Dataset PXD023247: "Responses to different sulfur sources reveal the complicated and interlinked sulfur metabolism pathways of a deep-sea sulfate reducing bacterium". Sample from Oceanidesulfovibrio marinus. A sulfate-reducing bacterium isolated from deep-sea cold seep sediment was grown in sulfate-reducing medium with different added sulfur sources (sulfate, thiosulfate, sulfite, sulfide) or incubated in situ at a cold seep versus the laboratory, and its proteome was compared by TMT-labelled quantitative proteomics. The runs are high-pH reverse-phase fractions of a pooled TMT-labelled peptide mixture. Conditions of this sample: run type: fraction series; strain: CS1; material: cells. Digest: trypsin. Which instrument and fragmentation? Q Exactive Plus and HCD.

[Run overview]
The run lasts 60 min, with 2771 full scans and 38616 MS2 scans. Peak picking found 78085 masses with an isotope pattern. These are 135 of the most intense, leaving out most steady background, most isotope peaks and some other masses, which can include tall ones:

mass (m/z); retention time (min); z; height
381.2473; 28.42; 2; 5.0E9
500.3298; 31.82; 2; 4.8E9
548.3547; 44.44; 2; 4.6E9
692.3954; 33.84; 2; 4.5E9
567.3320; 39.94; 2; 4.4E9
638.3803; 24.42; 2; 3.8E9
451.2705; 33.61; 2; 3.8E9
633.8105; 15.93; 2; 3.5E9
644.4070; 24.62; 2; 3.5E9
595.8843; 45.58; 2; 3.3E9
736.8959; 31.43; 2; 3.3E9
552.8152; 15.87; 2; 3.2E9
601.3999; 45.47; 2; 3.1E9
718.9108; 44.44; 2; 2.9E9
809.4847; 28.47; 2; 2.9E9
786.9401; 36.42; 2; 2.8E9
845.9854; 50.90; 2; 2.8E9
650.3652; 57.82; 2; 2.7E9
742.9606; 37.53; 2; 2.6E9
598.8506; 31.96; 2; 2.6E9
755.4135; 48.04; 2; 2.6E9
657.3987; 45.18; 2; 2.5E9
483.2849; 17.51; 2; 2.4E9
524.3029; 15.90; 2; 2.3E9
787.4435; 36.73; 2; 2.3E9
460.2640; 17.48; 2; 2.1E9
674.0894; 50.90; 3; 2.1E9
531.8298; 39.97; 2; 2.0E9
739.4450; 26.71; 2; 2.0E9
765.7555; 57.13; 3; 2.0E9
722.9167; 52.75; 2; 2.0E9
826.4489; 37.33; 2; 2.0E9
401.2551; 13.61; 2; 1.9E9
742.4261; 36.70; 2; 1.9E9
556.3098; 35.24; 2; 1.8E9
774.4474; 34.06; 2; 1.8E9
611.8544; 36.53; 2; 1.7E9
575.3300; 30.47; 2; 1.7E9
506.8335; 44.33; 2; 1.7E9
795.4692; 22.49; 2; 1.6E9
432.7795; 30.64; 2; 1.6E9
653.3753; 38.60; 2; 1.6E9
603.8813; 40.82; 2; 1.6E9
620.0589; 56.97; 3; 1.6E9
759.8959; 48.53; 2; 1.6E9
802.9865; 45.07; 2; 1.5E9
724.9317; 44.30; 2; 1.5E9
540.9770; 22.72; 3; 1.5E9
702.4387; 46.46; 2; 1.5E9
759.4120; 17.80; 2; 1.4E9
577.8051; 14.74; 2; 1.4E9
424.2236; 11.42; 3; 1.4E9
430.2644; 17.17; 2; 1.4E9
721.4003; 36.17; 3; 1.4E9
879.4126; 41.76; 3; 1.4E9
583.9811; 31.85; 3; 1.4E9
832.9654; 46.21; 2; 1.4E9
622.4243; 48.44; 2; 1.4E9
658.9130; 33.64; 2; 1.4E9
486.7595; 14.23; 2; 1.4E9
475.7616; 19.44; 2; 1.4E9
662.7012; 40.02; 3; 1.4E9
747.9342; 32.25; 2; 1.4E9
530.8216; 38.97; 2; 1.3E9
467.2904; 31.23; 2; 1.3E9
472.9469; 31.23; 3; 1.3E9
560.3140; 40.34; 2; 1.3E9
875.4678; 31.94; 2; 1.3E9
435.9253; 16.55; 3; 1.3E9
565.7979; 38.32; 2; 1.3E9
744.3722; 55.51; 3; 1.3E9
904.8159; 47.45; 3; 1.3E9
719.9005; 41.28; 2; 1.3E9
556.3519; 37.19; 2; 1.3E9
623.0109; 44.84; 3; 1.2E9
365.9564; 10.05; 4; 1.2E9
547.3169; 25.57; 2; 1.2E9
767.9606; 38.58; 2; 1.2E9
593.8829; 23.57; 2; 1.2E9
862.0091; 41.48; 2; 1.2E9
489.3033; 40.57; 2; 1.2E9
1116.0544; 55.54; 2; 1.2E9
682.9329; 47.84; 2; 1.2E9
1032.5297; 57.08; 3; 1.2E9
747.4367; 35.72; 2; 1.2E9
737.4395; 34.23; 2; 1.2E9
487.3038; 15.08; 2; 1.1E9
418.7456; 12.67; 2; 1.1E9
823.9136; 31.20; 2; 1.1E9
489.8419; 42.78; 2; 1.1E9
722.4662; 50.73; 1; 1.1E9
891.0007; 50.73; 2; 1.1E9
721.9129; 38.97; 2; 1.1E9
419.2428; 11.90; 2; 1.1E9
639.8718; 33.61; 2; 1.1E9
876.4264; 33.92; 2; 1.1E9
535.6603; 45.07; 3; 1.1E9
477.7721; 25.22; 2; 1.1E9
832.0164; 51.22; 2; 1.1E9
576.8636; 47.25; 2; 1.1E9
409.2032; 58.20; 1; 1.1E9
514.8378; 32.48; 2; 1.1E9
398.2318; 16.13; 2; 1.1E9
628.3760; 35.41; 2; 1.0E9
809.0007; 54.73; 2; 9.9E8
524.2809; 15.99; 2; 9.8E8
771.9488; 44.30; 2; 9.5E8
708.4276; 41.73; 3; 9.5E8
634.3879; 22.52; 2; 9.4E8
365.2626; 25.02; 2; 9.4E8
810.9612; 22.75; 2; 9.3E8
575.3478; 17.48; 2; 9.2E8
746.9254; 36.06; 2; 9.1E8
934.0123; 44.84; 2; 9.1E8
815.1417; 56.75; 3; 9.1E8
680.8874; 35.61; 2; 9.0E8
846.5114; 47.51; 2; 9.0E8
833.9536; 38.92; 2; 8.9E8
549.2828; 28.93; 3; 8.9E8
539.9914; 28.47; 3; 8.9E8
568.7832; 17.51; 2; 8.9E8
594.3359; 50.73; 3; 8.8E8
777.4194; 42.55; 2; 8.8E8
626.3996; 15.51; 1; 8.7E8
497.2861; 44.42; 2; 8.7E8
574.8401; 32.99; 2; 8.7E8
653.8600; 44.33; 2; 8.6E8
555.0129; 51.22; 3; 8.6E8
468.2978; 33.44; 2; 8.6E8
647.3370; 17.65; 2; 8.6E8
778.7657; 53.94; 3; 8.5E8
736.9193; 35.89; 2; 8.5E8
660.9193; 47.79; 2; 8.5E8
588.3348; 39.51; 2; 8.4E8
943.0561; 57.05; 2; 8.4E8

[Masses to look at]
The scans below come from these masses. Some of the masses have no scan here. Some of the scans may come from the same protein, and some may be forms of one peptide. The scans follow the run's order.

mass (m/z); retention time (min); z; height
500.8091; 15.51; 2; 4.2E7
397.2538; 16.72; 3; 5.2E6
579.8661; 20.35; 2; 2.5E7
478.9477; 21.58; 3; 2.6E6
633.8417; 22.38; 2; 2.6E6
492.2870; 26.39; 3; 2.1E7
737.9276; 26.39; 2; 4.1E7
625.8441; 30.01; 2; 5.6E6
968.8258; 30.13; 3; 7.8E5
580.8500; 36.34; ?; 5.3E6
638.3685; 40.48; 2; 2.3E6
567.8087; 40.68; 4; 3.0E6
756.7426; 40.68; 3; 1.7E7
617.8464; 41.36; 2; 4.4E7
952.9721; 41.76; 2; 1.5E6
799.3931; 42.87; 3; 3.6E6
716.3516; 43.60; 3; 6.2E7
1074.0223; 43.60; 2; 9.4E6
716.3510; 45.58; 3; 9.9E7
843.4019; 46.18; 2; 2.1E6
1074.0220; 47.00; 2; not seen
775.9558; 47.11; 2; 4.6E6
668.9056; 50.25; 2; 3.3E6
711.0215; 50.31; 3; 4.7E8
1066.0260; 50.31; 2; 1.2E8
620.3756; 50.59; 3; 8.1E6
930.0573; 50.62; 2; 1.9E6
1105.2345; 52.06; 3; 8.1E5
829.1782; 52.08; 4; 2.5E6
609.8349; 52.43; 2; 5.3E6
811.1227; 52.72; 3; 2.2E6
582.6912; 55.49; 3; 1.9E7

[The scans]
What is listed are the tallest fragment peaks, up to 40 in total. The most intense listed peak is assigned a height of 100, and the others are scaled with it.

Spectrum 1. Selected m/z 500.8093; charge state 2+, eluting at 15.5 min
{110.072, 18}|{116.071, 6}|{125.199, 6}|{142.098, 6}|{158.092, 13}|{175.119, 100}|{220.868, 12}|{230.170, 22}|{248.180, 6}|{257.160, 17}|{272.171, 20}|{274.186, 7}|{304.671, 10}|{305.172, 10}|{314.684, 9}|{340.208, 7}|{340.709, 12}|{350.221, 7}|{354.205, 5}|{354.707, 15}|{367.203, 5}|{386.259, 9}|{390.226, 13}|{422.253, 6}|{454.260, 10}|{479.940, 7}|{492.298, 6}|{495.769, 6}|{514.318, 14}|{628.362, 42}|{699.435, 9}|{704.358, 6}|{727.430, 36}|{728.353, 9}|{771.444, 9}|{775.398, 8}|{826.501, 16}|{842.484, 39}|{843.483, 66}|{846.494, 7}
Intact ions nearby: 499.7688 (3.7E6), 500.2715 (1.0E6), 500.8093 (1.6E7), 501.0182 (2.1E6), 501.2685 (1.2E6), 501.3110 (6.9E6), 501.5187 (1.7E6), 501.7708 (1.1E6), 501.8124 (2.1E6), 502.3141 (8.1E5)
Peak labels: 175.12 y1+ +R, 274.19 y2+ +V, 386.26 b2+ +(+229.16)-GV, 514.32 b3+ +Q, 628.36 b4+ +N, 727.43 b5+ +V, 826.50 b6+ +V, 158.09 y1-NH3+, 257.16 y2-NH3+, 699.44 a5+, 492.30 precursor-NH3++, 230.17 intact tag
Peptide: (+229.16)-GVQNVVR (0.98)
Source protein: Asparagine synthase (DQK91_10325, A0A6P1ZFN4)

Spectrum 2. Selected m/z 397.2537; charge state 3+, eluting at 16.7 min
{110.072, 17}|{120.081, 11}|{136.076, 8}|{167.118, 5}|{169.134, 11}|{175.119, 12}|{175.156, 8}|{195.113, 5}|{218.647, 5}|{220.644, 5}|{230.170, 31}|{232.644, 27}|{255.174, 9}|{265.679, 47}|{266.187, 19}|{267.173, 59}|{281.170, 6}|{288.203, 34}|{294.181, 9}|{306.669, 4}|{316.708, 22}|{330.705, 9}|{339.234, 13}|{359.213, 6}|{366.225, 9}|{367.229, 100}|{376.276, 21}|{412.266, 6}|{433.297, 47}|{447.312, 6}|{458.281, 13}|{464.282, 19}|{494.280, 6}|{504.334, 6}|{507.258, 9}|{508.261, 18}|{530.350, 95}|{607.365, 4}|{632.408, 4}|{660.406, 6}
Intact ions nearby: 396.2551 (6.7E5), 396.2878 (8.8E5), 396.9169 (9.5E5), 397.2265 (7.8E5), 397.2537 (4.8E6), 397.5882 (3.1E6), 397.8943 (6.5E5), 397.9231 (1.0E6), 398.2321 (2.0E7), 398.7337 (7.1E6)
Peak labels: 376.28 y1+ +K(+229.16), 433.30 y2+ +G, 530.35 y3+ +P, 265.68 y3++, 412.27 y6++ +PPV, 367.23 b1+ +(+229.16)-H, 464.28 b2+ +P, 232.64 b2++, 281.17 b3++ +P, 660.41 b4+ +V, 330.71 b4++, 339.23 a1+, 632.41 a4+, 167.12 int. PP-CO, 195.11 int. PP, 294.18 int. PPV, 110.07 imm(H), 230.17 intact tag
Peptide: (+229.16)-HPPVPGK(+229.16) (0.99)
Source protein: DUF4198 domain-containing protein (DQK91_18590, A0A6P1ZCS2)

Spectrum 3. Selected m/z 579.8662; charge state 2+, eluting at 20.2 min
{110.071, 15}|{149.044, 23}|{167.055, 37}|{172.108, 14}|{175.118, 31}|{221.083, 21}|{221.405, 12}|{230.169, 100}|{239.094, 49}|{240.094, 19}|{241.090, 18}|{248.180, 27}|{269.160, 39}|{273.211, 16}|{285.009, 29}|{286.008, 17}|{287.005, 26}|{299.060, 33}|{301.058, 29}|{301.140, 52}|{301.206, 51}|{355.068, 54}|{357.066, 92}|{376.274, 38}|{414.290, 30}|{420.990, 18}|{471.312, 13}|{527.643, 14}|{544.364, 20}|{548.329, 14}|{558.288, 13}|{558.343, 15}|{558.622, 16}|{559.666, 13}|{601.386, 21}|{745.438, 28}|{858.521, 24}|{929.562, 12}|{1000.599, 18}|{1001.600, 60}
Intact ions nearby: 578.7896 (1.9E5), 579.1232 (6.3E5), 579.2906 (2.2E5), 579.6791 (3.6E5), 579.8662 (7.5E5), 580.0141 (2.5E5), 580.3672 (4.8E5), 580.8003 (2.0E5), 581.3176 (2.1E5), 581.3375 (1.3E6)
Peak labels: 376.27 y1+ +K(+229.16), 544.36 y3+ +PA, 601.39 y4+ +G, 745.44 y6+ +GS, 858.52 y7+ +L, 301.21 b1+ +(+229.16)-A, 414.29 b2+ +L, 471.31 b3+ +G, 558.34 b4+ +S, 273.21 a1+, 230.17 intact tag
Peptide: (+229.16)-ALGSGPAK(+229.16) (0.99)
Source protein: DUF4198 domain-containing protein (DQK91_18590, A0A6P1ZCS2)

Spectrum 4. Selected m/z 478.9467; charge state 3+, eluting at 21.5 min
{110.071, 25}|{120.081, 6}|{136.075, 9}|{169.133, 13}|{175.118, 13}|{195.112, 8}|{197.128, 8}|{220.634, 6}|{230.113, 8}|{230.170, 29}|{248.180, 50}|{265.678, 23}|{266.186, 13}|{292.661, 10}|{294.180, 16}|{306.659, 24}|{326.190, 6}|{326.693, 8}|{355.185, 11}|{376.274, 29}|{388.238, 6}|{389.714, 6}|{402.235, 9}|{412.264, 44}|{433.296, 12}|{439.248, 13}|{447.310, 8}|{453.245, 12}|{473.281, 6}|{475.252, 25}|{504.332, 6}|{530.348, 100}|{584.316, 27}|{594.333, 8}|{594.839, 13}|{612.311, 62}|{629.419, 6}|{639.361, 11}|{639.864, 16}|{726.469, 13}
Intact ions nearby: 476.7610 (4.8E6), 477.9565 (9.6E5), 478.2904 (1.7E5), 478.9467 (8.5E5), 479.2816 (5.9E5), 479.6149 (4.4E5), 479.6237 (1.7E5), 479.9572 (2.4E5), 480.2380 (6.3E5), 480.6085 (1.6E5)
Relative to scan 2, the neutral mass is about 245.08 Da heavier. Shared peaks include that scan's y1+, y2+, y3+, y3++ and y6++. Moved by the same mass, divided by the ion's charge: scan 2's b1+ to 612.31 (b3+ here), b2++ to 355.19 (b4++ here), b4++ to 453.25 (b6++ here).
Peak labels: 376.27 y1+ +K(+229.16), 433.30 y2+ +G, 530.35 y3+ +P, 265.68 y3++, 629.42 y4+ +V, 726.47 y5+ +P, 412.26 y6++ +P, 475.25 b2+ +(+229.16)-MN, 612.31 b3+ +H, 306.66 b3++, 355.19 b4++ +P, 453.25 b6++ +PV, 584.32 a3+, 169.13 int. PV-CO, 195.11 int. PP, 197.13 int. PV, 294.18 int. PPV, 110.07 imm(H), 230.17 intact tag
Peptide: (+229.16)-MNHPPVPGK(+229.16) (0.99)
Source protein: DUF4198 domain-containing protein (DQK91_18590, A0A6P1ZCS2)

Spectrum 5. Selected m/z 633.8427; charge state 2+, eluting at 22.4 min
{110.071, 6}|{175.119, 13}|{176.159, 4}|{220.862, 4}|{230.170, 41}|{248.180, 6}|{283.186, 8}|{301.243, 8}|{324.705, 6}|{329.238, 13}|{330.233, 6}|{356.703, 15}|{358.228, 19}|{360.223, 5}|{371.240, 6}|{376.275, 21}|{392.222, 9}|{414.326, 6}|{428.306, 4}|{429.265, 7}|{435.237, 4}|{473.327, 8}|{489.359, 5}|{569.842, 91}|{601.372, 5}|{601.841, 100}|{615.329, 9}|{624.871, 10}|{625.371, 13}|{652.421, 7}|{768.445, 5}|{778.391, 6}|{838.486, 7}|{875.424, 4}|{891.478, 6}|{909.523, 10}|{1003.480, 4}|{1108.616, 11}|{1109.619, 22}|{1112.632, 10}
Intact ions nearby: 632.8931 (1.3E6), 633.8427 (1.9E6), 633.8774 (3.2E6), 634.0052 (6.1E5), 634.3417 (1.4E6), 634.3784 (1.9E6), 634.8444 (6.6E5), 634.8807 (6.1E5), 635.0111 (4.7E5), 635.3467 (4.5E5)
Peak labels: 175.12 y1+ +R, 435.24 y3+ +M(+15.99)L, 329.24 b1+ +(+229.16)-V, 371.24 y3-CH4SO+, 768.45 b5-CH4SO+, 301.24 a1+, 414.33 a2+, 601.84 precursor-CH4SO++, 230.17 intact tag
Peptide: (+229.16)-VIM(+15.99)QDM(+15.99)LR (0.90)
Source protein: 2,3-bisphosphoglycerate-independent phosphoglycerate mutase (gpmI, A0ABX6NBA1)

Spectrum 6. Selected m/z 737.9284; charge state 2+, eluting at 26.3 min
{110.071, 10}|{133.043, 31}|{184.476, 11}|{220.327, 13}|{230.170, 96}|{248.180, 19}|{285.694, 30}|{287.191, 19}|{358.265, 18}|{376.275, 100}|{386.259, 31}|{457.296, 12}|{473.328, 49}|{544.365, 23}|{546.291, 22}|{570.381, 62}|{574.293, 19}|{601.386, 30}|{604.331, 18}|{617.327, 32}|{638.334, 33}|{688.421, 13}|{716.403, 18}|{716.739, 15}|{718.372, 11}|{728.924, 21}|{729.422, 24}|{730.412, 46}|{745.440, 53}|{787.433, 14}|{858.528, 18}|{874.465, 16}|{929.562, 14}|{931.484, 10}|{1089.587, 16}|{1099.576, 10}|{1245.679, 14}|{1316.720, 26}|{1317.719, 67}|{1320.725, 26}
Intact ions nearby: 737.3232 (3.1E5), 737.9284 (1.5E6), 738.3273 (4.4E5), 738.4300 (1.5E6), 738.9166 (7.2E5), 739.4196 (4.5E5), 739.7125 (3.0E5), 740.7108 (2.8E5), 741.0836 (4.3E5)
Compared with scan 3, this peptide measures about 316.12 Da heavier. The peaks in common include scan 3's y1+, y3+, y4+, y6+ and y7+. Moved by the same mass: that scan's b1+ to 617.33 (b4+ here), b2+ to 730.41 (b5+ here), b3+ to 787.43 (b6+ here), b4+ to 874.47 (b7+ here).
Peak labels: 376.28 y1+ +K(+229.16), 544.37 y3+ +PA, 601.39 y4+ +G, 688.42 y5+ +S, 745.44 y6+ +G, 858.53 y7+ +L, 929.56 y8+ +A, 1089.59 y9+ +C(+57.02), 287.19 b1+ +(+229.16)-G, 386.26 b2+ +V, 546.29 b3+ +C(+57.02), 617.33 b4+ +A, 730.41 b5+ +L, 787.43 b6+ +G, 874.47 b7+ +S, 931.48 b8+ +G, 1099.58 b10+ +PA, 358.27 a2+, 728.92 precursor-H2O++, 133.04 imm(C(cam)), 230.17 intact tag, 729.42 precursor-H2O++ 13C
Peptide: (+229.16)-GVC(+57.02)ALGSGPAK(+229.16) (0.99)
Source protein: DUF4198 domain-containing protein (DQK91_18590, A0A6P1ZCS2)

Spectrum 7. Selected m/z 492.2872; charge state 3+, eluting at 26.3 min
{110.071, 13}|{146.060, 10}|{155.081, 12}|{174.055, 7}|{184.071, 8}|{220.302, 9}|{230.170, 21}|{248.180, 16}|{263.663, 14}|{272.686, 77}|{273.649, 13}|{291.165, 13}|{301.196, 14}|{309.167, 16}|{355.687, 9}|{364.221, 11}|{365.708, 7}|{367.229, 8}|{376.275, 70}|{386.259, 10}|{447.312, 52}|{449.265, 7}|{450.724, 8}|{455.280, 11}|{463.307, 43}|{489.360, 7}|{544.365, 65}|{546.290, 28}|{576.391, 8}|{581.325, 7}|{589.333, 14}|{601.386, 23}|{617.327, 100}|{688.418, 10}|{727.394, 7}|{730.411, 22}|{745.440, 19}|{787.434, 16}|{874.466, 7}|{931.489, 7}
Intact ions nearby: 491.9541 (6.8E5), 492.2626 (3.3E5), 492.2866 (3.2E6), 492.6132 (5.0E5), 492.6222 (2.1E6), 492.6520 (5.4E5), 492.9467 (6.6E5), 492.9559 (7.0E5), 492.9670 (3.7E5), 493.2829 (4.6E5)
Same neutral mass as scan 6, in a different charge state and at about the same time. The peaks in common include scan 6's b6+, b7+, b8+, y1+, y3+, y4+, y5+ and y6+.
Peak labels: 376.28 y1+ +K(+229.16), 447.31 y2+ +A, 544.37 y3+ +P, 272.69 y3++, 601.39 y4+ +G, 301.20 y4++, 688.42 y5+ +S, 745.44 y6+ +G, 386.26 b2+ +(+229.16)-GV, 546.29 b3+ +C(+57.02), 617.33 b4+ +A, 730.41 b5+ +L, 787.43 b6+ +G, 874.47 b7+ +S, 931.49 b8+ +G, 364.22 y6-H2O++, 589.33 a4+, 155.08 int. GP, 230.17 intact tag
Peptide: (+229.16)-GVC(+57.02)ALGSGPAK(+229.16) (0.99)
Source protein: DUF4198 domain-containing protein (DQK91_18590, A0A6P1ZCS2)

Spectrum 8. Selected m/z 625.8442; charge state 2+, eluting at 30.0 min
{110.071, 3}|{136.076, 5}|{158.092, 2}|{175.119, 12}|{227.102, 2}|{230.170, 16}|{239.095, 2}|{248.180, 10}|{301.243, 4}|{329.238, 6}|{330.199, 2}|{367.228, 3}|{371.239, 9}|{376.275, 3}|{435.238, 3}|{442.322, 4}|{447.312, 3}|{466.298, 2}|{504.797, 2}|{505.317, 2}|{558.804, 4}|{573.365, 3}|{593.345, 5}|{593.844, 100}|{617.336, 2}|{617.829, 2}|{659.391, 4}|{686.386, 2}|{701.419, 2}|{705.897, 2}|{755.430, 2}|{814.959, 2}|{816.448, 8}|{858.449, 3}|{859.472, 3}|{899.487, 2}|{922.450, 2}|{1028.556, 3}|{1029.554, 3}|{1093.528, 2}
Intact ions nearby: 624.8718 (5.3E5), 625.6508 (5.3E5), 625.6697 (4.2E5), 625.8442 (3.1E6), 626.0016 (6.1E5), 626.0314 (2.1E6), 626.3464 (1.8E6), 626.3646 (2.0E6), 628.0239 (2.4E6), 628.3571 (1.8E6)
Compared with scan 5, the neutral mass is about 16.00 Da lighter. Shared peaks include scan 5's b1+, y1+ and y3+.
Peak labels: 175.12 y1+ +R, 435.24 y3+ +M(+15.99)L, 922.45 y7+, 329.24 b1+ +(+229.16)-V, 442.32 b2+ +I, 573.37 b3+ +M, 701.42 b4+ +Q, 816.45 b5+ +D, 158.09 y1-NH3+, 371.24 y3-CH4SO+, 858.45 y7-CH4SO+, 899.49 b6-CH4SO+, 301.24 a1+, 593.84 precursor-CH4SO++, 230.17 intact tag
Peptide: (+229.16)-VIMQDM(+15.99)LR (0.99)
Source protein: 2,3-bisphosphoglycerate-independent phosphoglycerate mutase (gpmI, A0ABX6NBA1)

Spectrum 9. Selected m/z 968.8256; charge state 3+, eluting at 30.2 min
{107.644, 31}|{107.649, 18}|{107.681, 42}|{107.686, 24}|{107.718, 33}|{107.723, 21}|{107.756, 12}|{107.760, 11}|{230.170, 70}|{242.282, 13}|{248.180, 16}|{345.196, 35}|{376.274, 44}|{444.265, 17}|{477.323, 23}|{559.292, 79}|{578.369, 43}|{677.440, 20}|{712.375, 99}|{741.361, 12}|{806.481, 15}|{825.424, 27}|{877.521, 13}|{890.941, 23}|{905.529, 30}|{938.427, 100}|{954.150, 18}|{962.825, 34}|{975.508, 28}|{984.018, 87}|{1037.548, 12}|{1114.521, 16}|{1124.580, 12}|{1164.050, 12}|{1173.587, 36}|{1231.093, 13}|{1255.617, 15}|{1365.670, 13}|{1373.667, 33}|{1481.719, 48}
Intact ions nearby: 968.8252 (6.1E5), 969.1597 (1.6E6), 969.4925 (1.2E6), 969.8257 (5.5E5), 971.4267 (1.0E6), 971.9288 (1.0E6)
Peak labels: 376.27 y1+ +K(+229.16), 477.32 y2+ +T, 578.37 y3+ +T, 677.44 y4+ +V, 806.48 y5+ +E, 877.52 y6+ +A, 1037.55 y7+ +C(+57.02), 1124.58 y8+ +S, 1255.62 y9+ +M, 1481.72 y11+ +PE, 741.36 y11++, 984.02 y13++ +QK(+229.16), 1173.59 y16++ +TYD, 1231.09 y17++ +D, 345.20 b1+ +(+229.16)-D, 444.27 b2+ +V, 559.29 b3+ +D, 938.43 b6+ +TYD, 712.38 b8++ +QK(+229.16), 825.42 b10++ +PE, 890.94 b11++ +M, 1114.52 b15++, 1164.05 b16++ +V, 975.51 y13-NH3++, 962.83 precursor-H2O+++, 230.17 intact tag
Peptide: (+229.16)-DVDTYDQK(+229.16)PEMSC(+57.02)AEVTTK(+229.16) (0.99)
Source protein: 2,3-bisphosphoglycerate-independent phosphoglycerate mutase (gpmI, A0ABX6NBA1)

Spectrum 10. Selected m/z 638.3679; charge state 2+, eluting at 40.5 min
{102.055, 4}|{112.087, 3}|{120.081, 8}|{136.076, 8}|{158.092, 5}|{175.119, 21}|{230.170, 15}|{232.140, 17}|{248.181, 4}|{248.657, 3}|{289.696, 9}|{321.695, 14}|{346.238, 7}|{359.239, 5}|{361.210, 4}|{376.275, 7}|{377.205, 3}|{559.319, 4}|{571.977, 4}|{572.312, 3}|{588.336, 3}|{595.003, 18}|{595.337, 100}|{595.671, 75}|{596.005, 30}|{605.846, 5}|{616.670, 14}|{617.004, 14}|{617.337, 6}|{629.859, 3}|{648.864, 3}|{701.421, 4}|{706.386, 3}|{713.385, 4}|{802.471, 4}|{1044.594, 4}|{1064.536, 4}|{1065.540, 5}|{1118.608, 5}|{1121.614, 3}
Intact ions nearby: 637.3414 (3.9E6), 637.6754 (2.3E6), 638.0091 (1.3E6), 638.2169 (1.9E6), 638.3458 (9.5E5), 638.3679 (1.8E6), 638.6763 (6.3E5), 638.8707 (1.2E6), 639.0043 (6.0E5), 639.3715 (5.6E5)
Peak labels: 175.12 y1+ +R, 232.14 y2+ +G, 361.21 b1+ +(+229.16)-M, 588.34 b3+ +NI, 701.42 b4+ +L, 802.47 b5+ +T, 1044.59 b7+ +IE, 158.09 y1-NH3+, 629.86 precursor-NH3++, 102.06 imm(E), 112.09 imm(R-NH3), 230.17 intact tag
Peptide: (+229.16)-MNILTIEGR (0.90)
Source protein: Glycosyltransferase family 1 protein (DQK91_03785, A0A6P1ZJK6)

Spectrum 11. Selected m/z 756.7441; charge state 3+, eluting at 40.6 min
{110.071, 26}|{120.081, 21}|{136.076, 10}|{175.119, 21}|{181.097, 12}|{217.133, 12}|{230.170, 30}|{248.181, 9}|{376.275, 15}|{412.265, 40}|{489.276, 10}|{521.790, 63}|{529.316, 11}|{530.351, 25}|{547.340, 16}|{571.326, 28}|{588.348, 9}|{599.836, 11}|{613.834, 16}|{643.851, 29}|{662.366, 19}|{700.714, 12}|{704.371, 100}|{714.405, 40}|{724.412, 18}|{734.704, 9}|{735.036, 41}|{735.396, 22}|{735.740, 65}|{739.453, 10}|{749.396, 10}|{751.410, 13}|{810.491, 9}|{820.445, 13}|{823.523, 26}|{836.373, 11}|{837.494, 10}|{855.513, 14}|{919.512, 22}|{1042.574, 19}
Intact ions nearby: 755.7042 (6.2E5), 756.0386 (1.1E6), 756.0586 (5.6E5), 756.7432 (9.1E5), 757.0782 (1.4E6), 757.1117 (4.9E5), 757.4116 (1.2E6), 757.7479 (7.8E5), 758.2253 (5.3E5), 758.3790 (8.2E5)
Peak labels: none
Peptide: unknown

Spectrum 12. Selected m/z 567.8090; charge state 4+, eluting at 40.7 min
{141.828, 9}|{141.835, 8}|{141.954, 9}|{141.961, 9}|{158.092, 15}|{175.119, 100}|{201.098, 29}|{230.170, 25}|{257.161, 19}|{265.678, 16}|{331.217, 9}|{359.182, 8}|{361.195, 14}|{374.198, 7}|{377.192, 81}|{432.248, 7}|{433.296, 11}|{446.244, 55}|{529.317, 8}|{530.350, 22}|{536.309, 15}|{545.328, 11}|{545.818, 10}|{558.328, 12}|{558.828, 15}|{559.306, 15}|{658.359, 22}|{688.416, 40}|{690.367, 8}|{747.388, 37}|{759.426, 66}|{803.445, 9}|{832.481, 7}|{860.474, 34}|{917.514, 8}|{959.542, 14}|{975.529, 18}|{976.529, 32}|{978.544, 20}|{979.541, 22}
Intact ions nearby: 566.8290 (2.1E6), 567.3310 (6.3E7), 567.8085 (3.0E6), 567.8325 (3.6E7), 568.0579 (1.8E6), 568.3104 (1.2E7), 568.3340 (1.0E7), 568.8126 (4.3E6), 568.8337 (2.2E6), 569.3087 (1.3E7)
Peak labels: 433.30 y2+ +GK(+229.16), 530.35 y3+ +P, 265.68 y3++, 529.32 b3+ +(+229.16)-ADL, 658.36 b4+ +E, 230.17 intact tag
Peptide: (+229.16)-ADLEIEFM(+15.99)NHPPVPGK(+229.16) (0.30)
Source protein: DUF4198 domain-containing protein (DQK91_18590, A0A6P1ZCS2), if the peptide is right

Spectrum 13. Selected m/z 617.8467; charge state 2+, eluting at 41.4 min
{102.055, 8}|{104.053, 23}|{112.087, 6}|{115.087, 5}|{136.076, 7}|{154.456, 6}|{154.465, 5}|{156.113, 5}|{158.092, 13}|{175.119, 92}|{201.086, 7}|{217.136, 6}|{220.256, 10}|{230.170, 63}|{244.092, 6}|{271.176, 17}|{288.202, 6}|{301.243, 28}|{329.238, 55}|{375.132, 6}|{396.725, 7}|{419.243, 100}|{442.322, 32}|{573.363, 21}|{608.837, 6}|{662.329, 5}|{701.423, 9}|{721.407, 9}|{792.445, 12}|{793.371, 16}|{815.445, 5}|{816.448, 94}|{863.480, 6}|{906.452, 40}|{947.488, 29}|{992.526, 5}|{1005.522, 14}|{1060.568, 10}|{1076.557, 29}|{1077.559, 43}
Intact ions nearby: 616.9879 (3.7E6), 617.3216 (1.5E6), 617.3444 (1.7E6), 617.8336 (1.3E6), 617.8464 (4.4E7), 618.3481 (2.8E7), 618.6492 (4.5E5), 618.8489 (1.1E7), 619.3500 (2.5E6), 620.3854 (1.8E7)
Against scan 8, this peptide measures about 15.99 Da lighter. Recurring here: scan 8's b1+, b2+, b3+, b4+, b5+ and y1+. Moved by the same mass: scan 8's y3+ to 419.24, y7+ to 906.45.
Peak labels: 175.12 y1+ +R, 288.20 y2+ +L, 419.24 y3+ +M, 662.33 y5+ +QD, 793.37 y6+ +M, 906.45 y7+ +I, 329.24 b1+ +(+229.16)-V, 442.32 b2+ +I, 573.36 b3+ +M, 701.42 b4+ +Q, 816.45 b5+ +D, 947.49 b6+ +M, 1060.57 b7+ +L, 158.09 y1-NH3+, 271.18 y2-NH3+, 301.24 a1+, 608.84 precursor-H2O++, 244.09 int. QD, 375.13 int. MQD, 104.05 imm(M), 112.09 imm(R-NH3), 230.17 intact tag
Peptide: (+229.16)-VIMQDMLR (0.99)
Source protein: 2,3-bisphosphoglycerate-independent phosphoglycerate mutase (gpmI, A0ABX6NBA1)

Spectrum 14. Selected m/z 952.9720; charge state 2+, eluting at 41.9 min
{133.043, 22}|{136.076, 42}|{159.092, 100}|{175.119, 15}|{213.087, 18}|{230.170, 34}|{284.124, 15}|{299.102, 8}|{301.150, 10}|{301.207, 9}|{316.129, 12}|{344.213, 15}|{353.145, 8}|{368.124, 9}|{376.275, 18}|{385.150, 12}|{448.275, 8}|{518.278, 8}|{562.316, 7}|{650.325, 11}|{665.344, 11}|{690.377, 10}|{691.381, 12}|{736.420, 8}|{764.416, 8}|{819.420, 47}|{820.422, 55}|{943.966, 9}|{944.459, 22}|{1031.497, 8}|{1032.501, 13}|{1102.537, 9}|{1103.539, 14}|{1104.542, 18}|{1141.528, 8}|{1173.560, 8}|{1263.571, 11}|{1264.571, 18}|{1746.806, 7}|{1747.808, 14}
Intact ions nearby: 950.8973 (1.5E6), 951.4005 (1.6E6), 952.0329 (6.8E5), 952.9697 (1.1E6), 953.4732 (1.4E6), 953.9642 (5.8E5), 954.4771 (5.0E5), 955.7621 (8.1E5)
Peak labels: 175.12 y1+ +R, 650.33 y5+, 1141.53 y9+, 344.21 b1+ +(+229.16)-N, 518.28 b3+ +SS, 665.34 b4+ +F, 764.42 b5+ +V, 736.42 a5+, 943.97 precursor-H2O++, 944.46 precursor-NH3++, 159.09 imm(W), 230.17 intact tag
Peptide: (+229.16)-NSSFVFNTETWTSR (0.90)
Source protein: Asparagine synthase (DQK91_10325, A0A6P1ZFN4)

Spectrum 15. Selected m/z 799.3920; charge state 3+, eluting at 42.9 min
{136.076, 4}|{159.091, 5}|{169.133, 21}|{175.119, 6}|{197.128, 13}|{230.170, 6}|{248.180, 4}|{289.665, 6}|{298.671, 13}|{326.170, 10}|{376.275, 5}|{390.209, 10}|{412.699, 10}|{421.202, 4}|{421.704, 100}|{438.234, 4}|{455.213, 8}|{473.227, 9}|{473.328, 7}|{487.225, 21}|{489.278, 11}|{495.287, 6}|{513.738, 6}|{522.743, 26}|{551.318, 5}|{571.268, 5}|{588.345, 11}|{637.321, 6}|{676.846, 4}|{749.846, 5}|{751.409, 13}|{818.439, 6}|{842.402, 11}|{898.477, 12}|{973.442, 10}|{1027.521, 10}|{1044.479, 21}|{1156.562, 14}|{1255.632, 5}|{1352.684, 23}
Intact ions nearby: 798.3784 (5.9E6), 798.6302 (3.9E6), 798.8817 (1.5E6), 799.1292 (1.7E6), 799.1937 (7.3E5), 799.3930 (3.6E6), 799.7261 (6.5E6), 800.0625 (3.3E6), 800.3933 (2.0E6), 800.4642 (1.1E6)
Peak labels: 175.12 y1+ +R, 390.21 y3+ +SQ, 489.28 y4+ +V, 588.35 y5+ +V, 751.41 y6+ +Y, 898.48 y7+ +F, 1027.52 y8+ +E, 1156.56 y9+ +E, 1255.63 y10+ +V, 1352.68 y11+ +P, 676.85 y11++, 495.29 b3+ +(+229.16)-AGH, 298.67 b4++ +T, 842.40 b6+ +MD, 421.70 b6++, 973.44 b7+ +M, 487.23 b7++, 1044.48 b8+ +A, 522.74 b8++, 571.27 b9++ +P, 749.85 b12++ +VEE, 289.67 b4-H2O++, 412.70 b6-H2O++, 513.74 b8-H2O++, 169.13 int. PV-CO, 197.13 int. PV, 326.17 int. PVE, 455.21 int. PVEE, 136.08 imm(Y), 230.17 intact tag
Peptide: (+229.16)-AGHTMDMAPVEEFYVVSQR (0.99)
Source protein: DUF4198 domain-containing protein (DQK91_18590, A0A6P1ZCS2)

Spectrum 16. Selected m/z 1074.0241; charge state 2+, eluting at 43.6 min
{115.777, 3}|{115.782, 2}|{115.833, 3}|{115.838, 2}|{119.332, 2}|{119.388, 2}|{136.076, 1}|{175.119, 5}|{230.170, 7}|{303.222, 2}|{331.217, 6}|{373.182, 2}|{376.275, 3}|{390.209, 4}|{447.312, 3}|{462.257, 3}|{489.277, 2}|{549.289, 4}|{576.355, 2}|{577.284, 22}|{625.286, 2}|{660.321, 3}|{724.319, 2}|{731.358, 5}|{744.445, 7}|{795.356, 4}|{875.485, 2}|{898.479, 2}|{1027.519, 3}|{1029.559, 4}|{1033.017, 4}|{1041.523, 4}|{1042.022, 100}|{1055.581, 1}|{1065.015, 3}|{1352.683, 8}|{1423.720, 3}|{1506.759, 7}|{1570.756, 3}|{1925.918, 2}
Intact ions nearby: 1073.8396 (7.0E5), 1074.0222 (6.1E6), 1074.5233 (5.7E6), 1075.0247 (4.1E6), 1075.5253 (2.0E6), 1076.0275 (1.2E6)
Relative to scan 15, this peptide measures about 249.12 Da lighter. The peaks in common include that scan's y1+, y3+, y4+, y7+, y8+ and y11+. Shifted by that mass: scan 15's b7+ to 724.32 (b4+ here), b8+ to 795.36 (b5+ here).
Peak labels: 175.12 y1+ +R, 390.21 y3+ +SQ, 489.28 y4+ +V, 898.48 y7+ +FYV, 1027.52 y8+ +E, 1352.68 y11+ +PVE, 1423.72 y12+ +A, 1570.76 y13+ +M(+15.99), 331.22 b1+ +(+229.16)-T, 462.26 b2+ +M, 577.28 b3+ +D, 724.32 b4+ +M(+15.99), 795.36 b5+ +A, 373.18 y3-NH3+, 1506.76 y13-CH4SO+, 660.32 b4-CH4SO+, 731.36 b5-CH4SO+, 303.22 a1+, 549.29 a3+, 1042.02 precursor-CH4SO++, 1065.02 precursor-H2O++, 136.08 imm(Y), 230.17 intact tag
Peptide: (+229.16)-TMDM(+15.99)APVEEFYVVSQR (0.99)
Source protein: DUF4198 domain-containing protein (DQK91_18590, A0A6P1ZCS2)

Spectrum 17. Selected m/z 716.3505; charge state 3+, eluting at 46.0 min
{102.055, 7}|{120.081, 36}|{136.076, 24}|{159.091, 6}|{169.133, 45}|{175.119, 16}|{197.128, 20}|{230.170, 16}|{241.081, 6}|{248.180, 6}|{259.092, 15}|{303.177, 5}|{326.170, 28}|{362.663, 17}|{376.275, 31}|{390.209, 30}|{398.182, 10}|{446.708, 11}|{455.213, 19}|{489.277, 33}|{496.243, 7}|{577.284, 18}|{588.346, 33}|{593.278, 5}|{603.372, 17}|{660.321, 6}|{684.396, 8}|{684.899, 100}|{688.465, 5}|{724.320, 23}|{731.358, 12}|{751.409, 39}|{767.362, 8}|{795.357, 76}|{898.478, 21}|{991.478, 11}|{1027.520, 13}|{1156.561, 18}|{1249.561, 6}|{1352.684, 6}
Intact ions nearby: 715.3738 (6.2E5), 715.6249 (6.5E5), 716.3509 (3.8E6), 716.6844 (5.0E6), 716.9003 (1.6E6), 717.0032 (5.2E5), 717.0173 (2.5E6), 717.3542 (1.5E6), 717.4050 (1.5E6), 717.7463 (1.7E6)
The same neutral mass as scan 16, in a different charge state, but 2 min later. Shared peaks include that scan's b4+, b5+, y1+, y3+, y4+, y7+, y8+ and y11+.
Peak labels: 175.12 y1+ +R, 303.18 y2+ +Q, 390.21 y3+ +S, 489.28 y4+ +V, 588.35 y5+ +V, 751.41 y6+ +Y, 898.48 y7+ +F, 1027.52 y8+ +E, 1156.56 y9+ +E, 1352.68 y11+ +PV, 577.28 b3+ +(+229.16)-TMD, 724.32 b4+ +M(+15.99), 795.36 b5+ +A, 991.48 b7+ +PV, 1249.56 b9+ +EE, 660.32 b4-CH4SO+, 731.36 b5-CH4SO+, 767.36 a5+, 169.13 int. PV-CO, 197.13 int. PV, 241.08 int. EE-H2O, 259.09 int. EE, 326.17 int. PVE, 455.21 int. PVEE, 102.06 imm(E), 120.08 imm(F), 136.08 imm(Y), 230.17 intact tag
Peptide: (+229.16)-TMDM(+15.99)APVEEFYVVSQR (0.60) or (+229.16)-TM(+15.99)DMAPVEEFYVVSQR (0.40)
The peaks do not settle the modification site.
Source protein: DUF4198 domain-containing protein (DQK91_18590, A0A6P1ZCS2)

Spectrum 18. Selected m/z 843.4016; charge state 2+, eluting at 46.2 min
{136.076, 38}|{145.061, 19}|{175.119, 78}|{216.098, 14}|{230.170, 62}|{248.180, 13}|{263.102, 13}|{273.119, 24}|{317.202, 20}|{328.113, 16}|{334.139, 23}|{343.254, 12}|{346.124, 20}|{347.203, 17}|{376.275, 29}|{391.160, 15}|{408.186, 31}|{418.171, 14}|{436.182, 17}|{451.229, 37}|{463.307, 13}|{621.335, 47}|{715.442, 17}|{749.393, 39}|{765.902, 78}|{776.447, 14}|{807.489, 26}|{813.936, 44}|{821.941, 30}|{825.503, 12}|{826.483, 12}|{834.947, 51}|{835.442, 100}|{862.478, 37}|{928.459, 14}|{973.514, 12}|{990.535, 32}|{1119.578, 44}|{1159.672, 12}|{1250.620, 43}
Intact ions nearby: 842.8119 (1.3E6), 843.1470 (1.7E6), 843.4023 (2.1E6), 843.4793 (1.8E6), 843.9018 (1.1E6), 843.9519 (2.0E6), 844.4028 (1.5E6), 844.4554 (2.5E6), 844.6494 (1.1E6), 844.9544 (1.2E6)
Peak labels: 175.12 y1+ +R, 451.23 y3+ +FE, 621.34 y5+ +GI, 749.39 y6+ +Q, 862.48 y7+ +L, 990.54 y8+ +Q, 1119.58 y9+ +E, 1250.62 y10+ +M, 145.06 b2+ +SG, 216.10 b3+ +A, 273.12 b4+ +G, 436.18 b5+ +Y, 973.51 y8-NH3+, 418.17 b5-H2O+, 408.19 a5+, 136.08 imm(Y)
Peptide: SGAGYMEQLQGIFER (0.99)
Source protein: 2,3-bisphosphoglycerate-independent phosphoglycerate mutase (gpmI, A0ABX6NBA1)

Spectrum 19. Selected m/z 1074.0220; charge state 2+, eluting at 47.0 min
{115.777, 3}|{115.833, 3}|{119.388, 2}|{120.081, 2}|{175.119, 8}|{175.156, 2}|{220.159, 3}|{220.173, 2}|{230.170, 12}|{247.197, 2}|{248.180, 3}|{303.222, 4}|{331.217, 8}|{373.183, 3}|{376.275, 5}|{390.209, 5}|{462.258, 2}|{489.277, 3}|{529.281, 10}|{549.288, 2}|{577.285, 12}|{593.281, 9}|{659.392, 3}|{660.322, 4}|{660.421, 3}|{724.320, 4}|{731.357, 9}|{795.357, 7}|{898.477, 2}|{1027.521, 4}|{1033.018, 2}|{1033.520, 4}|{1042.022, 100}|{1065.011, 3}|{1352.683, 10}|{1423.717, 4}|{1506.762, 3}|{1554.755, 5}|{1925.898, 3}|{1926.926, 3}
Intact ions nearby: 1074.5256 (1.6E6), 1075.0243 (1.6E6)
The same precursor as scan 16, but 3 min later. Shared peaks include that scan's b5+, y1+, y3+, y4+, y7+, y8+, y11+ and y12+.
Peak labels: 175.12 y1+ +R, 390.21 y3+ +SQ, 489.28 y4+ +V, 898.48 y7+ +FYV, 1027.52 y8+ +E, 1352.68 y11+ +PVE, 1423.72 y12+ +A, 331.22 b1+ +(+229.16)-T, 462.26 b2+ +M, 577.29 b3+ +D, 724.32 b4+ +M(+15.99), 795.36 b5+ +A, 373.18 y3-NH3+, 1506.76 y13-CH4SO+, 660.32 b4-CH4SO+, 731.36 b5-CH4SO+, 303.22 a1+, 549.29 a3+, 1042.02 precursor-CH4SO++, 1065.01 precursor-H2O++, 120.08 imm(F), 230.17 intact tag
Peptide: (+229.16)-TMDM(+15.99)APVEEFYVVSQR (0.85) or (+229.16)-TM(+15.99)DMAPVEEFYVVSQR (0.10)
The peaks do not settle the modification site.
Source protein: DUF4198 domain-containing protein (DQK91_18590, A0A6P1ZCS2)

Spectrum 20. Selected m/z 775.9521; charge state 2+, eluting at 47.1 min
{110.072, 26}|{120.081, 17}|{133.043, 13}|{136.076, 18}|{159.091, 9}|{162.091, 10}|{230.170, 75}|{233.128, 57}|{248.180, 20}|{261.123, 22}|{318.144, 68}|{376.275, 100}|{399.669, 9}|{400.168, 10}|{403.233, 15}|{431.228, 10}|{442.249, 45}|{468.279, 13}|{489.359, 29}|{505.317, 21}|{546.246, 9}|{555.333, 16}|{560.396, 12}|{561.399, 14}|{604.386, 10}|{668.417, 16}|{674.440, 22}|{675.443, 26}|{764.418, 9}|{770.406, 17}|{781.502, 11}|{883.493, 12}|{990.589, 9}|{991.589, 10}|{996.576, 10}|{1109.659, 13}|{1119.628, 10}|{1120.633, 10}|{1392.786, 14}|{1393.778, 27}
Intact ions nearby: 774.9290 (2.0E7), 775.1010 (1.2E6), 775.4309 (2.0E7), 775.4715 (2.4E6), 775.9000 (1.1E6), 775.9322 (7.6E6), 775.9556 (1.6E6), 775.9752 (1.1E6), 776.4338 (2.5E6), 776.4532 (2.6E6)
Peak labels: 376.28 y1+ +K(+229.16), 770.41 y4+ +C(+57.02)AY, 883.49 y5+ +I, 996.58 y6+ +L, 1109.66 y7+ +I, 442.25 b2+ +(+229.16)-PD, 555.33 b3+ +I, 668.42 b4+ +L, 781.50 b5+ +I, 133.04 imm(C(cam)), 136.08 imm(Y), 230.17 intact tag
Peptide: (+229.16)-PDILIC(+57.02)AYK(+229.16) (0.99)
Source protein: Asparagine synthase (DQK91_10325, A0A6P1ZFN4)

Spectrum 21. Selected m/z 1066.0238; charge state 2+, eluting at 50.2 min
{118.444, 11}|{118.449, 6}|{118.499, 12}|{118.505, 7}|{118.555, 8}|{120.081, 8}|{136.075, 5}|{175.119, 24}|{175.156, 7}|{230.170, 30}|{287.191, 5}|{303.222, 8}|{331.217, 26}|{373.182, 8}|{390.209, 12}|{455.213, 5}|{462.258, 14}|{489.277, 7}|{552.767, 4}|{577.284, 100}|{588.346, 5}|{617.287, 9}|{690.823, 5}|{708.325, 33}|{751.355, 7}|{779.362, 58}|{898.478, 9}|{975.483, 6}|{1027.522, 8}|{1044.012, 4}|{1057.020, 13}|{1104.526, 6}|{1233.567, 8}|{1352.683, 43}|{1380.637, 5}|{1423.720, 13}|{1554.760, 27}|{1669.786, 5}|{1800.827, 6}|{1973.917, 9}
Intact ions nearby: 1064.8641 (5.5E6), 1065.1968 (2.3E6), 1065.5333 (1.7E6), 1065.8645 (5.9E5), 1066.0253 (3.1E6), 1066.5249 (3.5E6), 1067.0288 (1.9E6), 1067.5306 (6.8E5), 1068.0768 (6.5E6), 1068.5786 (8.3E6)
Compared with scan 19, this peptide measures about 16.00 Da lighter. Recurring here: that scan's b3+, y1+, y3+, y4+, y7+, y8+, y11+ and y12+. Shifted by that mass: scan 19's b4+ to 708.33, b5+ to 779.36.
Peak labels: 175.12 y1+ +R, 390.21 y3+ +SQ, 489.28 y4+ +V, 588.35 y5+ +V, 898.48 y7+ +FY, 1027.52 y8+ +E, 1352.68 y11+ +PVE, 1423.72 y12+ +A, 1554.76 y13+ +M, 1669.79 y14+ +D, 1800.83 y15+ +M, 331.22 b1+ +(+229.16)-T, 462.26 b2+ +M, 577.28 b3+ +D, 708.33 b4+ +M, 779.36 b5+ +A, 975.48 b7+ +PV, 1104.53 b8+ +E, 1233.57 b9+ +E, 1380.64 b10+ +F, 373.18 y3-NH3+, 303.22 a1+, 1057.02 precursor-H2O++, 455.21 int. PVEE, 120.08 imm(F), 136.08 imm(Y), 230.17 intact tag
Peptide: (+229.16)-TMDMAPVEEFYVVSQR (0.99)
Source protein: DUF4198 domain-containing protein (DQK91_18590, A0A6P1ZCS2)

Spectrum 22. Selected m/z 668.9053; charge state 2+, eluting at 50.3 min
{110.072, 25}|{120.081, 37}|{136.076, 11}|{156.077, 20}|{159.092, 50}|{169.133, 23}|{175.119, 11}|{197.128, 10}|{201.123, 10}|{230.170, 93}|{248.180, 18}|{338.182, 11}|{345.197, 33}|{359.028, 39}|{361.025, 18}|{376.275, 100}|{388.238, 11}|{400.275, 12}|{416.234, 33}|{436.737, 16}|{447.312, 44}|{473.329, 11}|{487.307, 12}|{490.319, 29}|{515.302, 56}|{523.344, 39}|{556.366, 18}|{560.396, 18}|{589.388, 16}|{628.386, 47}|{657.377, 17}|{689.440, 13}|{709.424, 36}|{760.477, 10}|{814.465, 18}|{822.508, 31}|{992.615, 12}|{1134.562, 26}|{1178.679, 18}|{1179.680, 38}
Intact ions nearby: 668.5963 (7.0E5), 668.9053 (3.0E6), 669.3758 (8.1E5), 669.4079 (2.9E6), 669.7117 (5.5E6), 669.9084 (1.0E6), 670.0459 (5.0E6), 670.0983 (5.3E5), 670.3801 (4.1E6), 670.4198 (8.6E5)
Peak labels: 376.28 y1+ +K(+229.16), 523.34 y2+ +F, 709.42 y3+ +W, 822.51 y4+ +L, 992.62 y6+ +AV, 345.20 b1+ +(+229.16)-D, 416.23 b2+ +A, 515.30 b3+ +V, 628.39 b4+ +L, 814.47 b5+ +W, 388.24 a2+, 487.31 a3+, 120.08 imm(F), 159.09 imm(W), 230.17 intact tag
Peptide: (+229.16)-DAVLWFK(+229.16) (0.99)
Source protein: DUF4198 domain-containing protein (DQK91_18590, A0A6P1ZCS2)

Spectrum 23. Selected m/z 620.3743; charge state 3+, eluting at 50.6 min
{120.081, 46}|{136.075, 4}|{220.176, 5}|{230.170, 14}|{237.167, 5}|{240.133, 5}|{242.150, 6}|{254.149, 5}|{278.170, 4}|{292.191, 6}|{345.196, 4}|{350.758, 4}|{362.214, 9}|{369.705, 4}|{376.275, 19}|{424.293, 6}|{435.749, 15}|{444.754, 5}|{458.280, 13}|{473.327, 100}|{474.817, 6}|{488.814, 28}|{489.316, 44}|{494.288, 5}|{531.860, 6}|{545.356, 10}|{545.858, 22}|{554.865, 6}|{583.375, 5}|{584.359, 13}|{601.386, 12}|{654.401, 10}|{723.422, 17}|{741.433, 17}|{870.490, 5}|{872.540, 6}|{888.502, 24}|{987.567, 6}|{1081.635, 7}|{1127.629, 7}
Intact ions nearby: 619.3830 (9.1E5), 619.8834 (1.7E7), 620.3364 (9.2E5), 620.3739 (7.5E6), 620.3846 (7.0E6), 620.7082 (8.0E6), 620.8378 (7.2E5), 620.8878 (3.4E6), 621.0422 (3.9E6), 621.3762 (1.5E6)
Peak labels: 376.28 y1+ +K(+229.16), 473.33 y2+ +P, 237.17 y2++, 601.39 y3+ +Q, 872.54 y6+ +GTL, 345.20 b1+ +(+229.16)-D, 458.28 b2+ +I, 654.40 b4+ +PV, 741.43 b5+ +S, 888.50 b6+ +F, 987.57 b7+ +V, 583.38 y3-H2O+, 584.36 y3-NH3+, 723.42 b5-H2O+, 870.49 b6-H2O+, 1127.63 b9-H2O+, 242.15 int. LQ, 120.08 imm(F), 230.17 intact tag
Peptide: (+229.16)-DIPVSFVGTLQPK(+229.16) (0.99)
Source protein: Glycosyltransferase family 1 protein (DQK91_03785, A0A6P1ZJK6)

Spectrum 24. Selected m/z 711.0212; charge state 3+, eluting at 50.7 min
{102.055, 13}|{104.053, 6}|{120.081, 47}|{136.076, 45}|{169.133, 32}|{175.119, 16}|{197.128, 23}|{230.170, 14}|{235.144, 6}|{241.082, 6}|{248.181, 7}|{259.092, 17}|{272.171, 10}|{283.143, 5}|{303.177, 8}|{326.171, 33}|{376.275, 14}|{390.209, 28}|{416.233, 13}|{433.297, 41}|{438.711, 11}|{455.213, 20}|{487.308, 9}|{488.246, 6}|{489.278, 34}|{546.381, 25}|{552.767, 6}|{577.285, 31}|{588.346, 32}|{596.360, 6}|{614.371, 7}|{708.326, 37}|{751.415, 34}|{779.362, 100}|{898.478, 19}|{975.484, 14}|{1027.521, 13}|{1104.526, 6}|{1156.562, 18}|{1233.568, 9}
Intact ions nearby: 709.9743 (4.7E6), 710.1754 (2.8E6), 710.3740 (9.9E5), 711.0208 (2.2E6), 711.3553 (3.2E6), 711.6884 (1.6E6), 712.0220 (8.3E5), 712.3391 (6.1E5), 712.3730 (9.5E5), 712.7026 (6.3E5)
Same neutral mass as scan 21, at another charge. Recurring here: scan 21's b8+, b9+, y1+, y3+, y4+, y5+, y7+ and y8+.
Peak labels: 175.12 y1+ +R, 303.18 y2+ +Q, 390.21 y3+ +S, 489.28 y4+ +V, 588.35 y5+ +V, 751.42 y6+ +Y, 898.48 y7+ +F, 1027.52 y8+ +E, 1156.56 y9+ +E, 577.29 b3+ +(+229.16)-TMD, 708.33 b4+ +M, 779.36 b5+ +A, 975.48 b7+ +PV, 1104.53 b8+ +E, 1233.57 b9+ +E, 169.13 int. PV-CO, 197.13 int. PV, 241.08 int. EE-H2O, 259.09 int. EE, 326.17 int. PVE, 455.21 int. PVEE, 102.06 imm(E), 104.05 imm(M), 120.08 imm(F), 136.08 imm(Y), 230.17 intact tag
Peptide: (+229.16)-TMDMAPVEEFYVVSQR (0.99)
Source protein: DUF4198 domain-containing protein (DQK91_18590, A0A6P1ZCS2)

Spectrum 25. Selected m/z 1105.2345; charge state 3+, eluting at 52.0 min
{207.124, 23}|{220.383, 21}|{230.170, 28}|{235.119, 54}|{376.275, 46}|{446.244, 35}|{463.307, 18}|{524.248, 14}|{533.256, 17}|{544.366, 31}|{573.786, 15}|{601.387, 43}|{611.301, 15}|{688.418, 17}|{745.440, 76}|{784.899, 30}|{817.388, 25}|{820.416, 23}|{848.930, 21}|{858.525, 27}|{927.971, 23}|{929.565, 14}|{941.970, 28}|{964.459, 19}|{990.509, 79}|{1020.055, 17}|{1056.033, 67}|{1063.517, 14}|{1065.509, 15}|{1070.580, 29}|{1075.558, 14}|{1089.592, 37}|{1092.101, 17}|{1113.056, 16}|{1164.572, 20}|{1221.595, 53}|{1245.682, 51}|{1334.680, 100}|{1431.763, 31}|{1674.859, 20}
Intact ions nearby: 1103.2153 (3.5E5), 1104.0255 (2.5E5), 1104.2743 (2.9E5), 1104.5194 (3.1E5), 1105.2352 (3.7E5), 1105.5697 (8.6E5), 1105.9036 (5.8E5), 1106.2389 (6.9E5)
Relative to scan 6, the neutral mass is about 1838.84 Da heavier. The peaks in common include that scan's y1+, y3+, y4+, y5+, y6+, y7+, y8+ and y9+.
Peak labels: 376.28 y1+ +K(+229.16), 544.37 y3+ +PA, 601.39 y4+ +G, 688.42 y5+ +S, 745.44 y6+ +G, 858.53 y7+ +L, 929.57 y8+ +A, 1089.59 y9+ +C(+57.02), 1245.68 y11+ +GV, 1431.76 y12+ +W, 1674.86 y14+ +GW, 990.51 y17++ +PHA, 1075.56 y19++ +GI, 446.24 b2+ +(+229.16)-TD, 817.39 b6+, 964.46 b7+ +F, 1065.51 b8+ +T, 1164.57 b9+ +V, 1221.60 b10+ +G, 1334.68 b11+ +I, 784.90 b13++ +PH, 820.42 b14++ +A, 848.93 b15++ +G, 941.97 b16++ +W, 1063.52 b18++ +WG, 1113.06 b19++ +V, 207.12 int. PH-CO, 235.12 int. PH, 230.17 intact tag
Peptide: (+229.16)-TDANGEFTVGIPHAGWWGVC(+57.02)ALGSGPAK(+229.16) (0.99)
Source protein: DUF4198 domain-containing protein (DQK91_18590, A0A6P1ZCS2)

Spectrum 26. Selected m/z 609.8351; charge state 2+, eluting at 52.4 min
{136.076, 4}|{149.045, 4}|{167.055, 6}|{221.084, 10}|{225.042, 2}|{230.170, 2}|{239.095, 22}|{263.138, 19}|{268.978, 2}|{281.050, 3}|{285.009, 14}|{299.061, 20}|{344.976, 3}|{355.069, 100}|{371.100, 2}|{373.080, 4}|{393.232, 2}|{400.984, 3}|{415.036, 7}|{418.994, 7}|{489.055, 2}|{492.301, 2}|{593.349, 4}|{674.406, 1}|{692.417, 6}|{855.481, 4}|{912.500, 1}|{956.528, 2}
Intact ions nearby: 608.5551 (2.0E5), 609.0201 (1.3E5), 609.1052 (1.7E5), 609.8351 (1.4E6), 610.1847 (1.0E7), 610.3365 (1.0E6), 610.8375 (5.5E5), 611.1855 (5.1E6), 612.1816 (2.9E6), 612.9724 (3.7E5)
Peak labels: 263.14 y2+ +PF, 393.23 b1+ +(+229.16)-Y, 492.30 b2+ +V, 593.35 b3+ +T, 692.42 b4+ +V, 855.48 b5+ +Y, 956.53 b6+ +T, 674.41 b4-H2O+, 136.08 imm(Y), 230.17 intact tag
Peptide: (+229.16)-YVTVYTPF (0.99)
Source protein: Asparagine synthase (DQK91_10325, A0A6P1ZFN4)

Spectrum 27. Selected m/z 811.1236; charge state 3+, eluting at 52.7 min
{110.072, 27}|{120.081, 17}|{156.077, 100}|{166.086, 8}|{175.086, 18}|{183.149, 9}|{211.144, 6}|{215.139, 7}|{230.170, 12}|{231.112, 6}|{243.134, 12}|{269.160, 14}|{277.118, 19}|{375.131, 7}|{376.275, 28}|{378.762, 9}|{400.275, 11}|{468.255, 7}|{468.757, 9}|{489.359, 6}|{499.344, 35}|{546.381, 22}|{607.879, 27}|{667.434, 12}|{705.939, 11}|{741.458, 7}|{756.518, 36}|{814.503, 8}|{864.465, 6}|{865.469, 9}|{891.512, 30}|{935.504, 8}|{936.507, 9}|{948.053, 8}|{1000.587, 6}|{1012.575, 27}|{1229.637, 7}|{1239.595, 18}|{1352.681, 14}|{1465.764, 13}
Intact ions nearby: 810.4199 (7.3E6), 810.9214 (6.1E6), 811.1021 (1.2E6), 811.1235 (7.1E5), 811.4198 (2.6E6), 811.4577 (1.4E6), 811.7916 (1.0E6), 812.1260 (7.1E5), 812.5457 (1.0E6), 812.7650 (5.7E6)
Peak labels: 166.09 y1+ +F, 607.88 b8++, 705.94 b10++ +PV, 741.46 b11++ +A, 891.51 b14++ +NAD, 948.05 b15++ +L, 1012.58 b16++ +E, 277.12 y2-H2O+, 667.43 b5-H2O+, 120.08 imm(F), 230.17 intact tag
Peptide: (+229.16)-GVVLSDGK(+229.16)PVANADLEIEF (0.85) or (+229.16)-GVLVSDGK(+229.16)PVANADLEIEF (0.05)
These differ by one swap of neighbours.
Source protein: DUF4198 domain-containing protein (DQK91_18590, A0A6P1ZCS2)

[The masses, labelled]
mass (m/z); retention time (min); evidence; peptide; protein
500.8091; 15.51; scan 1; (+229.16)-GVQNVVR; Asparagine synthase (A0A6P1ZFN4)
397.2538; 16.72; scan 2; (+229.16)-HPPVPGK(+229.16); DUF4198 domain-containing protein (A0A6P1ZCS2)
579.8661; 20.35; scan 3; (+229.16)-ALGSGPAK(+229.16); DUF4198 domain-containing protein (A0A6P1ZCS2)
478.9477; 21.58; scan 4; (+229.16)-MNHPPVPGK(+229.16); DUF4198 domain-containing protein (A0A6P1ZCS2)
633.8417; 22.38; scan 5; (+229.16)-VIM(+15.99)QDM(+15.99)LR; gpmI
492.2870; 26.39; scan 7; (+229.16)-GVC(+57.02)ALGSGPAK(+229.16); DUF4198 domain-containing protein (A0A6P1ZCS2)
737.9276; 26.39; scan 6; (+229.16)-GVC(+57.02)ALGSGPAK(+229.16); DUF4198 domain-containing protein (A0A6P1ZCS2)
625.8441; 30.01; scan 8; (+229.16)-VIMQDM(+15.99)LR; gpmI
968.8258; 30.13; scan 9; (+229.16)-DVDTYDQK(+229.16)PEMSC(+57.02)AEVTTK(+229.16); gpmI
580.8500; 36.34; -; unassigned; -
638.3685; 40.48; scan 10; (+229.16)-MNILTIEGR; Glycosyltransferase family 1 protein (A0A6P1ZJK6)
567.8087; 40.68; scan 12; (+229.16)-ADLEIEFM(+15.99)NHPPVPGK(+229.16) (only a guess); DUF4198 domain-containing protein (A0A6P1ZCS2), if the peptide is right
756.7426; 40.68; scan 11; unassigned; -
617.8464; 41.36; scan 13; (+229.16)-VIMQDMLR; gpmI
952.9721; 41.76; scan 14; (+229.16)-NSSFVFNTETWTSR; Asparagine synthase (A0A6P1ZFN4)
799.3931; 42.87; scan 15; (+229.16)-AGHTMDMAPVEEFYVVSQR; DUF4198 domain-containing protein (A0A6P1ZCS2)
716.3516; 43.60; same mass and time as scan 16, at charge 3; (+229.16)-TMDM(+15.99)APVEEFYVVSQR; DUF4198 domain-containing protein (A0A6P1ZCS2)
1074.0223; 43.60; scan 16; (+229.16)-TMDM(+15.99)APVEEFYVVSQR; DUF4198 domain-containing protein (A0A6P1ZCS2)
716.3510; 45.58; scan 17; (+229.16)-TMDM(+15.99)APVEEFYVVSQR (site uncertain); DUF4198 domain-containing protein (A0A6P1ZCS2)
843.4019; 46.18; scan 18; SGAGYMEQLQGIFER; gpmI
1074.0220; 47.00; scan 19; (+229.16)-TMDM(+15.99)APVEEFYVVSQR (site uncertain); DUF4198 domain-containing protein (A0A6P1ZCS2)
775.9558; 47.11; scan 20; (+229.16)-PDILIC(+57.02)AYK(+229.16); Asparagine synthase (A0A6P1ZFN4)
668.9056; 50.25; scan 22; (+229.16)-DAVLWFK(+229.16); DUF4198 domain-containing protein (A0A6P1ZCS2)
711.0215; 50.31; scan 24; (+229.16)-TMDMAPVEEFYVVSQR; DUF4198 domain-containing protein (A0A6P1ZCS2)
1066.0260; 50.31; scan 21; (+229.16)-TMDMAPVEEFYVVSQR; DUF4198 domain-containing protein (A0A6P1ZCS2)
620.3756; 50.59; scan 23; (+229.16)-DIPVSFVGTLQPK(+229.16); Glycosyltransferase family 1 protein (A0A6P1ZJK6)
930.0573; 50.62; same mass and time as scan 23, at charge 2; (+229.16)-DIPVSFVGTLQPK(+229.16); Glycosyltransferase family 1 protein (A0A6P1ZJK6)
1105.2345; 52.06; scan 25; (+229.16)-TDANGEFTVGIPHAGWWGVC(+57.02)ALGSGPAK(+229.16); DUF4198 domain-containing protein (A0A6P1ZCS2)
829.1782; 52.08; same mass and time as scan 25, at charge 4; (+229.16)-TDANGEFTVGIPHAGWWGVC(+57.02)ALGSGPAK(+229.16); DUF4198 domain-containing protein (A0A6P1ZCS2)
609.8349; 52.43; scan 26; (+229.16)-YVTVYTPF; Asparagine synthase (A0A6P1ZFN4)
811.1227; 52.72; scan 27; (+229.16)-GVVLSDGK(+229.16)PVANADLEIEF; DUF4198 domain-containing protein (A0A6P1ZCS2)
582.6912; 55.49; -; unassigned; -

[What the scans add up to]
- Scans 1, 14, 20 and 26: 4 peptides of Asparagine synthase (DQK91_10325, A0A6P1ZFN4). These scans cover residues 2-10, 156-169, 402-409 and 413-419 of its 562 residues.
- Scans 2, 3, 4, 6, 7, 15, 16, 17, 19, 21, 22, 24, 25 and 27: 9 peptides of DUF4198 domain-containing protein (DQK91_18590, A0A6P1ZCS2). These scans cover residues 50-68, 175-202, 225-252 and 262-268 of its 273 residues. Scan 12 may belong here too.
- Scans 5, 8, 9, 13 and 18: 3 peptides of 2,3-bisphosphoglycerate-independent phosphoglycerate mutase (gpmI, A0ABX6NBA1). These scans cover residues 77-84, 161-175 and 369-387 of its 522 residues.
- Scans 10 and 23: 2 peptides of Glycosyltransferase family 1 protein (DQK91_03785, A0A6P1ZJK6). These scans cover residues 1-9 and 143-155 of its 346 residues.